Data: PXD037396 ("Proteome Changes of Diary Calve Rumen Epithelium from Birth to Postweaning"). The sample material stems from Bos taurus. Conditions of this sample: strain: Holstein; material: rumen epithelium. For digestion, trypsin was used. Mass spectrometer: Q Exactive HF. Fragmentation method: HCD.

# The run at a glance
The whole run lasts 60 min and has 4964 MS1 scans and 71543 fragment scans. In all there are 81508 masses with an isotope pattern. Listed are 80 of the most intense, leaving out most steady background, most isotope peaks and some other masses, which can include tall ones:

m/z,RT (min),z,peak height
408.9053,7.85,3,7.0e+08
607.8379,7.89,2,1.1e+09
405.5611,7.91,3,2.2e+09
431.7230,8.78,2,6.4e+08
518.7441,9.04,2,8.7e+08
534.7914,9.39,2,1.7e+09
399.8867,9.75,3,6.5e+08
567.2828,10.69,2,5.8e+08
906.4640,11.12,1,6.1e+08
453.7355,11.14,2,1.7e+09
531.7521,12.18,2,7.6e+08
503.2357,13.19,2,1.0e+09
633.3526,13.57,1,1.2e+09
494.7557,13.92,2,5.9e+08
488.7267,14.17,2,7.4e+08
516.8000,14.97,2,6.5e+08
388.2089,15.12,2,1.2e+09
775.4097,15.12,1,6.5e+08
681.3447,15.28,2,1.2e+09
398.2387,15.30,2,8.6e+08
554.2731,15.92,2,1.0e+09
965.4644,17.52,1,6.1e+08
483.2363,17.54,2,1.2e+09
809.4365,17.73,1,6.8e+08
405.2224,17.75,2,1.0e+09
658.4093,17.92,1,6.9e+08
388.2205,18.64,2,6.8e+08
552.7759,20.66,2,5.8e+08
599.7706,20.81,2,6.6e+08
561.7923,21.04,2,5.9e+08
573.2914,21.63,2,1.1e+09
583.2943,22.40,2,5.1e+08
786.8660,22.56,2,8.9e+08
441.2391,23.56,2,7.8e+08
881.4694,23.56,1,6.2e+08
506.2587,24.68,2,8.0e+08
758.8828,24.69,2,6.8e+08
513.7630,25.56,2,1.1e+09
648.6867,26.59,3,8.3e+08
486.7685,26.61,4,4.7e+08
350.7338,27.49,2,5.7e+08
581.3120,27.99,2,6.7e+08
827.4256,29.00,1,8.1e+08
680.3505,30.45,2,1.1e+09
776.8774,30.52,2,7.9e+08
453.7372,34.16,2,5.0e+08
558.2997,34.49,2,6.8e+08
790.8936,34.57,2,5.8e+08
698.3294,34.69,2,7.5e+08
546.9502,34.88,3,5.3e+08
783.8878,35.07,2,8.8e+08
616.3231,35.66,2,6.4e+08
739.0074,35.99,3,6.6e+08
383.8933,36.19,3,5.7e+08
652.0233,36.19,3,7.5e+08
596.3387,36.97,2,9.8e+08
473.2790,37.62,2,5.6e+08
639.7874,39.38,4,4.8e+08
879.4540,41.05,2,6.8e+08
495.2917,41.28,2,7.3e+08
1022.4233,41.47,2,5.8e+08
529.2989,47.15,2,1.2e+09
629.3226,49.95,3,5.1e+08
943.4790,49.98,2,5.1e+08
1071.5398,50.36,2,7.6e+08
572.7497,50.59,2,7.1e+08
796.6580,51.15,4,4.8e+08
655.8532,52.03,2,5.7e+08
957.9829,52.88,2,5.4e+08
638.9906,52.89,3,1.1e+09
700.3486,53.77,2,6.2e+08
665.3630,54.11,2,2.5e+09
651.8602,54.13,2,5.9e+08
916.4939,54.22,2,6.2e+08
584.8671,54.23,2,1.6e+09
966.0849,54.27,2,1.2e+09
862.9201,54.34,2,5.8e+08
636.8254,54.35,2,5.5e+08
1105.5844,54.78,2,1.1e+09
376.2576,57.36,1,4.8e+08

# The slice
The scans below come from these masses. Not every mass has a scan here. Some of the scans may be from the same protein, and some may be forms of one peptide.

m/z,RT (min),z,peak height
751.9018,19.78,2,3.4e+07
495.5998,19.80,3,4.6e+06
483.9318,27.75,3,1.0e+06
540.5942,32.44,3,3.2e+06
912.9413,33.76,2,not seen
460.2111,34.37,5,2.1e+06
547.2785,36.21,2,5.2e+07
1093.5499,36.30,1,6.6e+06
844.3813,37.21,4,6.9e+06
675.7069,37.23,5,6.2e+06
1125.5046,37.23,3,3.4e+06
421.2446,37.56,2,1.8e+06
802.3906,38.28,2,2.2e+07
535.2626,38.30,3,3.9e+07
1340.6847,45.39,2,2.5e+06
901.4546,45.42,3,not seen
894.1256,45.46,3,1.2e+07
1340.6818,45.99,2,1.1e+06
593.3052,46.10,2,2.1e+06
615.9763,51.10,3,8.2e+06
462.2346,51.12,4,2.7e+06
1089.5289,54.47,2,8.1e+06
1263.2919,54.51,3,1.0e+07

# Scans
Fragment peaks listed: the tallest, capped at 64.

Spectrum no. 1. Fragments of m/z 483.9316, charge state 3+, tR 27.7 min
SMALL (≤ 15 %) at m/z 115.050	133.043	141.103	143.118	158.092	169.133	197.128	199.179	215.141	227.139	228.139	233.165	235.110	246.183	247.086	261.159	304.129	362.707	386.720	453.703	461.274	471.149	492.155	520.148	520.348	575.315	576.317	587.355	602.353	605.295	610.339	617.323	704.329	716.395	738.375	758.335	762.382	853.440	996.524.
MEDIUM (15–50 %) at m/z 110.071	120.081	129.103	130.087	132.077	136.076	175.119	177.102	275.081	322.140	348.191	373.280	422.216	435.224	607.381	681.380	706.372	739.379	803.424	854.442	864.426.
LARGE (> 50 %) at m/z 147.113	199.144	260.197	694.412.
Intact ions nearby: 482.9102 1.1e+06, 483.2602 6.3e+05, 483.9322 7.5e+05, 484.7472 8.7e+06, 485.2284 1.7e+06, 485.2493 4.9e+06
Likeliest peptide: VPASVTDVAGHLQR 90%
Labelled peaks:
imm. H: 110.07
y1-NH3: 158.09
a2: 169.13
y1: 175.12
b2: 197.13
y5: 610.34
y6: 681.38
y9: 996.52
Looks chimeric with: NC(cam)SSFLIK (2+, m/z 484.75): y1 147.11, y2 260.20, b2 275.08, y3 373.28, y4 520.35, y5 607.38, y6 694.41, y7 854.44

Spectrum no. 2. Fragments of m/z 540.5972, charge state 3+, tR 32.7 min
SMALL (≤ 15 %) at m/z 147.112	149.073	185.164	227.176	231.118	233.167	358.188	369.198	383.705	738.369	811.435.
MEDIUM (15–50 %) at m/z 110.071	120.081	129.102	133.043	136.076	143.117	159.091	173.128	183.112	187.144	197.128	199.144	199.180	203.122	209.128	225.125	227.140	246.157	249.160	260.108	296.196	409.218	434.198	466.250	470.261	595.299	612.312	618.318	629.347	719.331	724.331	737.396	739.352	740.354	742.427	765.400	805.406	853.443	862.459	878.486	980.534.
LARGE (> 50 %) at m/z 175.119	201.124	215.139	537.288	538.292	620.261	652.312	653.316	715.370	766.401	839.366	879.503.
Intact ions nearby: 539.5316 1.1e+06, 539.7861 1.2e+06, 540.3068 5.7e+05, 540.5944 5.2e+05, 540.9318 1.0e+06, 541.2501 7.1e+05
Likeliest peptide: MQIM(ox)THFPGAISDR 85%
Labelled peaks:
imm. H: 110.07
imm. F: 120.08
y1: 175.12
b2: 260.11
y7^2: 358.19
y6: 618.32
y7: 715.37

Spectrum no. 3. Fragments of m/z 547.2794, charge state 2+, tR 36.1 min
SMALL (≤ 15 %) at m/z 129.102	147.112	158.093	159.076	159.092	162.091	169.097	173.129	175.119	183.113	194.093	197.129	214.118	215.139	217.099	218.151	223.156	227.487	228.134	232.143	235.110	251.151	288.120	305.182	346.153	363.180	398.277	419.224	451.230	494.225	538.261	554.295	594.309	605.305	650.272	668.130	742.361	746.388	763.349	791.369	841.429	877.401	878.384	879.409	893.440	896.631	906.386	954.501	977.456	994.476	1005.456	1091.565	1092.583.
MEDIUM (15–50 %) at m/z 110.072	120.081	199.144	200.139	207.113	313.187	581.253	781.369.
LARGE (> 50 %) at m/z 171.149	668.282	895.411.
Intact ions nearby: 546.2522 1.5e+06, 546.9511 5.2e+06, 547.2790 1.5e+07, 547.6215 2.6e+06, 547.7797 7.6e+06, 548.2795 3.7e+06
Likeliest peptide: VVNISSMMGR 99%
Labelled peaks:
y1-NH3: 158.09
a2: 171.15
y1: 175.12
b2: 199.14
internal-NI-CO: 200.14
internal-VN: 214.12
internal-NI: 228.13
y2: 232.14
b3: 313.19
y3-NH3: 346.15
y3: 363.18
y4: 494.23
y5: 581.25
y6-H2O: 650.27
y6: 668.28
y7: 781.37
y8-H2O: 877.40
y8-NH3: 878.38
y8: 895.41
y9-NH3: 977.46
y9: 994.48
Looks chimeric with: FSAELHLVHWNSAK (3+, m/z 546.95): y1 147.11, y2 218.15, y3 305.18, y4 419.22, y5 605.31, y6 742.36, y7 841.43

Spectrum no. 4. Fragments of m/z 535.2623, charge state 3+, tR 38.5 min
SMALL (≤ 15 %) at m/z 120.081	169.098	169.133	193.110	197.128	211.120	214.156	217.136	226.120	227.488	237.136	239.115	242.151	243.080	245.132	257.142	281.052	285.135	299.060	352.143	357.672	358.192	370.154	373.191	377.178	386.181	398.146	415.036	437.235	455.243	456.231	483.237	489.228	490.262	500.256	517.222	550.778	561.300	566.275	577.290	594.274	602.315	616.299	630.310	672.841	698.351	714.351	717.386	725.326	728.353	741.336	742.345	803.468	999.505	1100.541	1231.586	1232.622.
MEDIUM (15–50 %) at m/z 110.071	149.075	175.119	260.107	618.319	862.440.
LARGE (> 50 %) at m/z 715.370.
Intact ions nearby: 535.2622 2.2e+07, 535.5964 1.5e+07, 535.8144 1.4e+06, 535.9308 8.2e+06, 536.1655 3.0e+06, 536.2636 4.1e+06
Against scan 2, this peptide measures about 16.00 Da lighter. Shared peaks include scan 2's b2, y1, y6, y7 and y7^2.
Likeliest peptide: MQIMTHFPGAISDR 99%
Labelled peaks:
imm. H: 110.07
imm. F: 120.08
y1: 175.12
internal-TH-CO: 211.12
internal-QI-CO: 214.16
internal-IM-CO: 217.14
internal-PGA: 226.12
internal-TH: 239.12
internal-QI: 242.15
b2-NH3: 243.08
internal-IM: 245.13
internal-HF-CO: 257.14
b2: 260.11
internal-HF: 285.14
internal-MTH-H2O: 352.14
y7^2: 358.19
internal-MTH: 370.15
b3: 373.19
y3: 377.18
internal-THF: 386.18
internal-IMTH: 483.24
y4: 490.26
y9^2: 500.26
internal-MTHF: 517.22
y10^2: 550.78
y5: 561.30
y11^2: 616.30
y6: 618.32
y12^2: 672.84
y7-NH3: 698.35
y7: 715.37
y13-NH3^2: 728.35
b6: 742.35
y8: 862.44
y9: 999.51
y10: 1100.54
y11: 1231.59

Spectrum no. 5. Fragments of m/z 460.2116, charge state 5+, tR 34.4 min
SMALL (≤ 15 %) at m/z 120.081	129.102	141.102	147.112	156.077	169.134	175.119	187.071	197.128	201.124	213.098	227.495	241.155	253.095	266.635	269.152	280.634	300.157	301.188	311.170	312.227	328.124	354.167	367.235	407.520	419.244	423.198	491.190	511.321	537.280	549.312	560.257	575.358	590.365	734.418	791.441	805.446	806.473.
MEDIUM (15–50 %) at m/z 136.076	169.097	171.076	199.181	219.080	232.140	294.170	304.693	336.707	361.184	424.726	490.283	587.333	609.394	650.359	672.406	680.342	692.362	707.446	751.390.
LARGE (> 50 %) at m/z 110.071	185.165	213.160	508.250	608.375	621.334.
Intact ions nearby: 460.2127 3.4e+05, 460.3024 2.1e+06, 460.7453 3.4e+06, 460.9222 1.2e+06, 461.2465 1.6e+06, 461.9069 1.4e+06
Likeliest peptide: HDLGHFMLHC(cam)LTTDKYDGH 90%
Labelled peaks:
imm. H: 110.07
imm. F: 120.08
imm. Y: 136.08
y1: 156.08
y2: 213.10
b2: 253.10
b5^2: 280.63
y3: 328.12
b6^2: 354.17
b4: 423.20
y4: 491.19
b5: 560.26

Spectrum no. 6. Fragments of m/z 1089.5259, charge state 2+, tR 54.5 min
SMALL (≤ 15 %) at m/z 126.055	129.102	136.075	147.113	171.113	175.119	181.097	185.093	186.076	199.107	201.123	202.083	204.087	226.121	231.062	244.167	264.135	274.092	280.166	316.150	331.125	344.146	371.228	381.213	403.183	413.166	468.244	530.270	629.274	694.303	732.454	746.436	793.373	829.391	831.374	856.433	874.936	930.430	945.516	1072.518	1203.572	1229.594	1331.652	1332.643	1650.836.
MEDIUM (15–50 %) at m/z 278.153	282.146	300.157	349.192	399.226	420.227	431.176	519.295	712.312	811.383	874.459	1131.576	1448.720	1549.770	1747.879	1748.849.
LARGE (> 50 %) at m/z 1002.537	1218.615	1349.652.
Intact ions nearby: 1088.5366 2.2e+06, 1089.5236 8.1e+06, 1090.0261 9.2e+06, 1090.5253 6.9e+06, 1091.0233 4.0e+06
Likeliest peptide: N(deam)DLSPTTVMSEGAQNIVAAMK 98%
Labelled peaks:
y1-H2O: 129.10
y1: 147.11
internal-VA: 171.11
internal-PT-H2O: 181.10
internal-SP: 185.09
internal-PT: 199.11
internal-LS: 201.12
b2: 231.06
y2: 278.15
internal-PTT-H2O: 282.15
internal-PTT: 300.16
a3: 316.15
b3: 344.15
y3: 349.19
internal-LSPT: 399.23
a4: 403.18
b4-H2O: 413.17
y4: 420.23
b4: 431.18
y5: 519.30
b6: 629.27
b7-H2O: 712.31
b8-H2O: 811.38
b8: 829.39
y9: 945.52
y10: 1002.54
y11: 1131.58
y12: 1218.62
y13-H2O: 1331.65
y13-NH3: 1332.64
y13: 1349.65
y14: 1448.72
y15: 1549.77
y16: 1650.84
y17: 1747.88

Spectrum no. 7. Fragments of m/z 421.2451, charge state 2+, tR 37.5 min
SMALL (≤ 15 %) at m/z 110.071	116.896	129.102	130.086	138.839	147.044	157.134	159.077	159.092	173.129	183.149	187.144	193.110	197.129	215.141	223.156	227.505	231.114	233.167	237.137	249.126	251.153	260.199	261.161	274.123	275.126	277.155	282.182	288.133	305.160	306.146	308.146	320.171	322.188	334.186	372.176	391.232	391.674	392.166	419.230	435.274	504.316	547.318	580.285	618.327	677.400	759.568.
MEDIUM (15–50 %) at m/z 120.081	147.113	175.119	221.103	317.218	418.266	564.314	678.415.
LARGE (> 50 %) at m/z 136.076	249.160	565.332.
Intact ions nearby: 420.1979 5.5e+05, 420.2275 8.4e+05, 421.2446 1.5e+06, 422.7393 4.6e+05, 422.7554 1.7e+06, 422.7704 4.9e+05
Likeliest peptide: YLFTGLK 99%
Labelled peaks:
imm. F: 120.08
y1-H2O: 129.10
y1-NH3: 130.09
imm. Y: 136.08
y1: 147.11
internal-TG: 159.08
internal-FT-H2O: 231.11
internal-LF-CO: 233.17
internal-FT: 249.13
a2: 249.16
y2: 260.20
internal-LF: 261.16
b2: 277.16
internal-FTG-H2O: 288.13
internal-FTG: 306.15
y3: 317.22
y4: 418.27
internal-LFTG: 419.23
y5-H2O: 547.32
y5: 565.33
y6: 678.42

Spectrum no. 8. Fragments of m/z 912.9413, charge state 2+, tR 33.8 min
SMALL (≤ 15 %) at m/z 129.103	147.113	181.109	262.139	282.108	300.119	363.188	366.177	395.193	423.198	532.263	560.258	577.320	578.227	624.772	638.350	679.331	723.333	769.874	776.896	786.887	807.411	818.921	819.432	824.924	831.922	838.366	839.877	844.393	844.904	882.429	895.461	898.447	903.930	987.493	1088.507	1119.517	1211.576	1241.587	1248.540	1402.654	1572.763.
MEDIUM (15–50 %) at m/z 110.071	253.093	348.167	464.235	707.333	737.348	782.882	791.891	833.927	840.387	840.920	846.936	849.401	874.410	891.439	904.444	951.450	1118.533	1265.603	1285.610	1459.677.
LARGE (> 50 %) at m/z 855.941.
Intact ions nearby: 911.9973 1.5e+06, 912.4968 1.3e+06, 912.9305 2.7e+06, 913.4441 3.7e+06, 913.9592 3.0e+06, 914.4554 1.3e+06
Against scan 5, the neutral mass is about 472.15 Da lighter. Recurring here: that scan's b2, b4 and b5.
Likeliest peptide: HDLGHFMLHC(cam)LTTDK 90%
Labelled peaks:
imm. H: 110.07
y1-H2O: 129.10
y1: 147.11
b2: 253.09
y2: 262.14
b3-H2O: 348.17
y3: 363.19
b3: 366.18
b4: 423.20
y4: 464.24
a5: 532.26
b5: 560.26
y5: 577.32
b10^2: 624.77
a6: 679.33
b6: 707.33
y6: 737.35
y13^2: 786.89
b7: 838.37
b14^2: 839.88
y14^2: 844.39
y7: 874.41
p-H2O^2: 903.93
b8: 951.45
y8: 987.49
b9: 1088.51
y9: 1118.53
b10: 1248.54
y10: 1265.60
y11: 1402.65
y12: 1459.68
y13: 1572.76

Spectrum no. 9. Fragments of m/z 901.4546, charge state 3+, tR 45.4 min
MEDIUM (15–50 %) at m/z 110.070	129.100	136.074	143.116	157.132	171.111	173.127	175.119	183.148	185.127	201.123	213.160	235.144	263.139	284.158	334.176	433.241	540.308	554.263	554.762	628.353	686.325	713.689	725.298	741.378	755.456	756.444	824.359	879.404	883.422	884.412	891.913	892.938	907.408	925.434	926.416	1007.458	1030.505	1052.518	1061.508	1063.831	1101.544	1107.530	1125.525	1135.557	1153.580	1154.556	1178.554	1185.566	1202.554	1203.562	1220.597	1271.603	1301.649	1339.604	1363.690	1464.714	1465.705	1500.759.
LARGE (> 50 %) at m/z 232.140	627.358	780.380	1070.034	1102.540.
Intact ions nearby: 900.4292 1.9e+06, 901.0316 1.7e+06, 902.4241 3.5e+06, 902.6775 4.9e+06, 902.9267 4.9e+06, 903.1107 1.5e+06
Likeliest peptide: no peptide assigned

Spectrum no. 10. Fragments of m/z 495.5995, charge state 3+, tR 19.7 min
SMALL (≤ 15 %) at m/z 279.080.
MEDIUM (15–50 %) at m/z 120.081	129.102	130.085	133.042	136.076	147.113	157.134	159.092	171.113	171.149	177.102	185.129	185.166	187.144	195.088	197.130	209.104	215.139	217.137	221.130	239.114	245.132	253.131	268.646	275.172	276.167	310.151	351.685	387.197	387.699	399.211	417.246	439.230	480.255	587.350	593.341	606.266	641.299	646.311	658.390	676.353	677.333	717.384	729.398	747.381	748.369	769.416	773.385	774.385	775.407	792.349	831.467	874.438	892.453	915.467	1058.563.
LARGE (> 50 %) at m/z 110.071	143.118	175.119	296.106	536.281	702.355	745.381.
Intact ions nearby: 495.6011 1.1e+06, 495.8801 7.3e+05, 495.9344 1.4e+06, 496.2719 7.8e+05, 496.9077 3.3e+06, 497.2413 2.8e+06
Likeliest peptide: AVTHALT(-h2o)ATTPYTR 30%; else AVTHALTAT(-h2o)TPYTR 30%; else AVTHALTATT(-h2o)PYTR 30%
The peaks do not settle the modification site.
Labelled peaks (top candidate):
imm. H: 110.07
imm. Y: 136.08
a2: 143.12
b2: 171.11
y1: 175.12
y4^2: 268.65
y2: 276.17
internal-THA: 310.15
y3: 439.23
b5: 480.26
y4: 536.28
b6: 593.34
b8-H2O: 729.40
y8-H2O: 874.44
y8: 892.45
y10-H2O: 1058.56

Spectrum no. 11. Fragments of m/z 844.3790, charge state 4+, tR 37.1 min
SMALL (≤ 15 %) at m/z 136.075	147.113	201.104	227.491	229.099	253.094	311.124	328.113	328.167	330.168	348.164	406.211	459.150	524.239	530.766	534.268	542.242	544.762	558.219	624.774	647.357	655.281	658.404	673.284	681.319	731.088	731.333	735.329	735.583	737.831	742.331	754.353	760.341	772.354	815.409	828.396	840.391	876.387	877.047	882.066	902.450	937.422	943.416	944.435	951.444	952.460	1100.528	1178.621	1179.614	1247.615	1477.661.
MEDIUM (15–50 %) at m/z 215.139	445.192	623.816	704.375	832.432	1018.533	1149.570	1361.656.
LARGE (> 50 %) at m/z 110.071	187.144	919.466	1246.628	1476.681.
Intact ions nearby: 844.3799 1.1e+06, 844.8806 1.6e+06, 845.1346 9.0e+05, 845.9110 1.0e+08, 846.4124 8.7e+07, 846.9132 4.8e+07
Against scan 8, the neutral mass is about 1549.62 Da heavier. Shared peaks include that scan's b2, b8 and b10^2.
Likeliest peptide: HDLGHFMLHC(cam)LTTDKYDGHTTYPSHVYE 90%
Labelled peaks:
imm. H: 110.07
imm. Y: 136.08
b2: 253.09
y2: 311.12
b3-H2O: 348.16
b5-H2O: 542.24
b9^2: 544.76
b10^2: 624.77
b11^2: 681.32
y6: 731.33
b19^3: 760.34
y7-H2O: 876.39
b22^3: 882.07
b24^3: 943.42
b8: 951.44
y24^2: 1476.68

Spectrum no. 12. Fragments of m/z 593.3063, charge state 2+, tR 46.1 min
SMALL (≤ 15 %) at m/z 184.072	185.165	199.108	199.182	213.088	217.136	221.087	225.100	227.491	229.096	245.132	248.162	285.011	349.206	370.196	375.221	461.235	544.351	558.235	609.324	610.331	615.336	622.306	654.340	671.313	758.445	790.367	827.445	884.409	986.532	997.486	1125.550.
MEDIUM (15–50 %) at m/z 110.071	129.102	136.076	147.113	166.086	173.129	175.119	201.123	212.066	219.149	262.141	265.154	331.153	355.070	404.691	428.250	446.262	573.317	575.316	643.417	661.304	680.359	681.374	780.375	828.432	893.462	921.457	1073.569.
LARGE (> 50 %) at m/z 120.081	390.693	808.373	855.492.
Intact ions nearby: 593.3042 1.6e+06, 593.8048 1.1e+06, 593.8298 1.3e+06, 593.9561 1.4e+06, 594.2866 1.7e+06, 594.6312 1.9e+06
Likeliest peptide: HLHSEGFLVF 55%
Labelled peaks:
imm. H: 110.07
imm. F: 120.08
y1: 166.09
y2: 265.15
b6^2: 331.15
b3-H2O: 370.20
b7^2: 404.69
b8^2: 461.24
b6: 661.30
a7: 780.38
b7-H2O: 790.37
b7: 808.37
a8: 893.46
b8: 921.46

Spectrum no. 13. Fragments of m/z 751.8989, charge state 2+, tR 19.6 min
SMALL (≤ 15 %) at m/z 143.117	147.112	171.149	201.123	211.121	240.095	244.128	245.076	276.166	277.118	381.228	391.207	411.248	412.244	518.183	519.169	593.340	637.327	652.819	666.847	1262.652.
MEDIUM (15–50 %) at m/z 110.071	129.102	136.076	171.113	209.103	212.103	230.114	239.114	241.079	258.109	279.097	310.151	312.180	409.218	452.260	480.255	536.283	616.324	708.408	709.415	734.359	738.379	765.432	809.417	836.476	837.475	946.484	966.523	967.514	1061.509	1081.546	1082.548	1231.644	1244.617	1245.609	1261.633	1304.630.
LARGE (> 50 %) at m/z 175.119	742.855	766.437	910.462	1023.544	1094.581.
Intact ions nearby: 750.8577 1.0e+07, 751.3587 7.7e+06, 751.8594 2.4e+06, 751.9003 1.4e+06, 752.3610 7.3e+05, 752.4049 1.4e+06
Likeliest peptide: AVTHALTATTPYTR 99%
Labelled peaks:
imm. H: 110.07
imm. Y: 136.08
a2: 143.12
b2: 171.11
y1: 175.12
internal-VT: 201.12
internal-HA: 209.10
internal-TH-CO: 211.12
internal-TH: 239.11
y2: 276.17
internal-THA: 310.15
b4-H2O: 391.21
b4: 409.22
a5: 452.26
b5: 480.26
y4: 536.28
b6: 593.34
y11^2: 616.32
y5: 637.33
y12^2: 666.85
y6: 738.38
y7: 809.42
y8: 910.46
b10: 967.51
y9: 1023.54
y10: 1094.58
y11: 1231.64

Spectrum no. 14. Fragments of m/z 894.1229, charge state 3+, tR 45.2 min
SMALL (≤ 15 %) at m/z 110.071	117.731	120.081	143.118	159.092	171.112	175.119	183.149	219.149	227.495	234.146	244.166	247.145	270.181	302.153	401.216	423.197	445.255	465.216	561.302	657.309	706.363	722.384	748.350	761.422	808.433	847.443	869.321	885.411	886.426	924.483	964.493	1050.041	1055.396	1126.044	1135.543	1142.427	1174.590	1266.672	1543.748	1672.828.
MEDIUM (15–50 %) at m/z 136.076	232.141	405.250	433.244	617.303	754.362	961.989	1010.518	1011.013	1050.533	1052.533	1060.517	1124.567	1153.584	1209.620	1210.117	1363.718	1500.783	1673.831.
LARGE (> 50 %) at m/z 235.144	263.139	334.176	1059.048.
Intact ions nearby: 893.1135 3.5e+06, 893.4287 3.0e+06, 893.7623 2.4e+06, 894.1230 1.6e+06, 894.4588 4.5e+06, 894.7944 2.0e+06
Likeliest peptide: YVAVMPPHIGDHPLTGAYTVTLDGR 99%
Labelled peaks:
imm. H: 110.07
imm. Y: 136.08
internal-VA-CO: 143.12
internal-VA: 171.11
y1: 175.12
y2: 232.14
a2: 235.14
b2: 263.14
internal-VAV: 270.18
internal-AVM: 302.15
b3: 334.18
a4: 405.25
internal-HIGD: 423.20
b4: 433.24
internal-PPHI: 445.26
y5: 561.30
internal-PPHIGD: 617.30
internal-PHIGDH: 657.31
y7: 761.42
y8: 924.48
y18^2: 961.99
y19^2: 1010.52
b19^2: 1011.01
y20-H2O^2: 1050.04
y20-NH3^2: 1050.53
y10: 1052.53
y20^2: 1059.05
y21^2: 1124.57
y11: 1153.58
y23^2: 1209.62
y23^2+i: 1210.12
y12: 1266.67
y13: 1363.72
y14: 1500.78
y16: 1672.83
y16+i: 1673.83

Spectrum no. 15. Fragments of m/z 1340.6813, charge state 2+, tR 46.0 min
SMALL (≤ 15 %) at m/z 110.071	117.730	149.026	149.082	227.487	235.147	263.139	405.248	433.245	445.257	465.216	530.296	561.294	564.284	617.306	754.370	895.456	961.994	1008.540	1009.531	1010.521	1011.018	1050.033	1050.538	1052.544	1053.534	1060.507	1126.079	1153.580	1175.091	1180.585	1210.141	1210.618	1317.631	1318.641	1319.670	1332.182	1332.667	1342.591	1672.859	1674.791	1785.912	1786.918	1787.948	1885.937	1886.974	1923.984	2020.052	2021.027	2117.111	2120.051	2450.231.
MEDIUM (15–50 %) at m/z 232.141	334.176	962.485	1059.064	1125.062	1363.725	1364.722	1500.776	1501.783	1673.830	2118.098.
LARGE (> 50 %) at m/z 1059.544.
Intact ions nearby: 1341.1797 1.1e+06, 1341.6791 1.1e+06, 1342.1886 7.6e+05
The same neutral mass as scan 14, at another charge. Recurring here: that scan's y5, y10, y11, y13, y14, y16, y18^2 and y19^2.
Likeliest peptide: YVAVMPPHIGDHPLTGAYTVTLDGR 99%
Labelled peaks:
imm. H: 110.07
y2: 232.14
a2: 235.15
b2: 263.14
b3: 334.18
a4: 405.25
b4: 433.25
internal-PPHI: 445.26
y5: 561.29
b5: 564.28
internal-PPHIGD: 617.31
b8: 895.46
y18^2: 961.99
b9: 1008.54
y19^2: 1010.52
b19^2: 1011.02
y20-H2O^2: 1050.03
y20-NH3^2: 1050.54
y10: 1052.54
y11: 1153.58
b11: 1180.59
b12: 1317.63
b12+i: 1318.64
p-NH3^2: 1332.18
y13: 1363.73
y13+i: 1364.72
y14: 1500.78
y14+i: 1501.78
y16: 1672.86
y17: 1785.91
y17+i: 1786.92
y19: 2020.05
b19: 2021.03
y20: 2117.11
b20: 2120.05

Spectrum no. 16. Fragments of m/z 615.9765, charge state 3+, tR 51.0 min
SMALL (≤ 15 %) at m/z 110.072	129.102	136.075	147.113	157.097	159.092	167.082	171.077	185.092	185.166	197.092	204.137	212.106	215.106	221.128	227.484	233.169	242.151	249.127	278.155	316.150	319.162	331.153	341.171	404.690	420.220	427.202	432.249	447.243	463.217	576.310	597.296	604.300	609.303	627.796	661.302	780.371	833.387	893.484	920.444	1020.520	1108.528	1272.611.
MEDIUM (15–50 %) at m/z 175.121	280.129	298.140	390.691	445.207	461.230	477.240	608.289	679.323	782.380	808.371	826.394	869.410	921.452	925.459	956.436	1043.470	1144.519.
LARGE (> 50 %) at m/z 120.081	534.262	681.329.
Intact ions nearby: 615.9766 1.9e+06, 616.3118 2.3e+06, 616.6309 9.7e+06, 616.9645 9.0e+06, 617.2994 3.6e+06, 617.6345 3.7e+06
Likeliest peptide: HLHSEGFLVFAGC(cam)LMK 99%
Labelled peaks:
imm. H: 110.07
imm. F: 120.08
y1-H2O: 129.10
y1: 147.11
y2: 278.16
b6^2: 331.15
b7^2: 404.69
b8^2: 461.23
y5: 608.29
b6: 661.30
y6: 679.32
a7: 780.37
b7: 808.37
y7: 826.39
b8: 921.45
y8: 925.46
b9: 1020.52

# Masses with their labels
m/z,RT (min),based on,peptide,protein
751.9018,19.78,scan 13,AVTHALTATTPYTR,BDH1
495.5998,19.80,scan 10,AVTHALT(-h2o)ATTPYTR (site uncertain),BDH1
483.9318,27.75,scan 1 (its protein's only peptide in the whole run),VPASVTDVAGHLQR,LRRC8E (rests on one peptide)
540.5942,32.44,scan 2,MQIM(ox)THFPGAISDR,BDH1
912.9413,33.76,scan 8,HDLGHFMLHC(cam)LTTDK,BLVRB
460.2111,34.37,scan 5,HDLGHFMLHC(cam)LTTDKYDGH,BLVRB
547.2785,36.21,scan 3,VVNISSMMGR,BDH1
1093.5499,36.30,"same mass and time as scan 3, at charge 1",VVNISSMMGR,BDH1
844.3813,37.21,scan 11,HDLGHFMLHC(cam)LTTDKYDGHTTYPSHVYE,BLVRB
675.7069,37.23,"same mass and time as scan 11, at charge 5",HDLGHFMLHC(cam)LTTDKYDGHTTYPSHVYE,BLVRB
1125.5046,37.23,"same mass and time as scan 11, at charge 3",HDLGHFMLHC(cam)LTTDKYDGHTTYPSHVYE,BLVRB
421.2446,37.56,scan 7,YLFTGLK,USP14
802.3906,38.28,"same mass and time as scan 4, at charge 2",MQIMTHFPGAISDR,BDH1
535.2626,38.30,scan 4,MQIMTHFPGAISDR,BDH1
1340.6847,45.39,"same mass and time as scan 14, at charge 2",YVAVMPPHIGDHPLTGAYTVTLDGR,BLVRB
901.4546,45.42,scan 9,unlabelled,-
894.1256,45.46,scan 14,YVAVMPPHIGDHPLTGAYTVTLDGR,BLVRB
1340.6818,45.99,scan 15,YVAVMPPHIGDHPLTGAYTVTLDGR,BLVRB
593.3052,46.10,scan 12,HLHSEGFLVF (uncertain),"BDH1, if the peptide is right"
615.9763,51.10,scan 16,HLHSEGFLVFAGC(cam)LMK,BDH1
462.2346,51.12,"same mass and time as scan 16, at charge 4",HLHSEGFLVFAGC(cam)LMK,BDH1
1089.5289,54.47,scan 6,N(deam)DLSPTTVMSEGAQNIVAAMK,BLVRB
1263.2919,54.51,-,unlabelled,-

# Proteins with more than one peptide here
- Scans 2, 3, 4, 10, 13 and 16: 4 peptides of D-beta-hydroxybutyrate dehydrogenase, mitochondrial (BDH1, Q02337). These scans cover residues 74-89, 190-199, 302-315 and 327-340 of its 344 residues. Scan 12 may belong here too.
- Scans 5, 6, 8, 11, 14 and 15: 5 peptides of Flavin reductase (NADPH) (BLVRB, P52556). These scans cover residues 79-99, 146-170 and 179-206 of its 206 residues.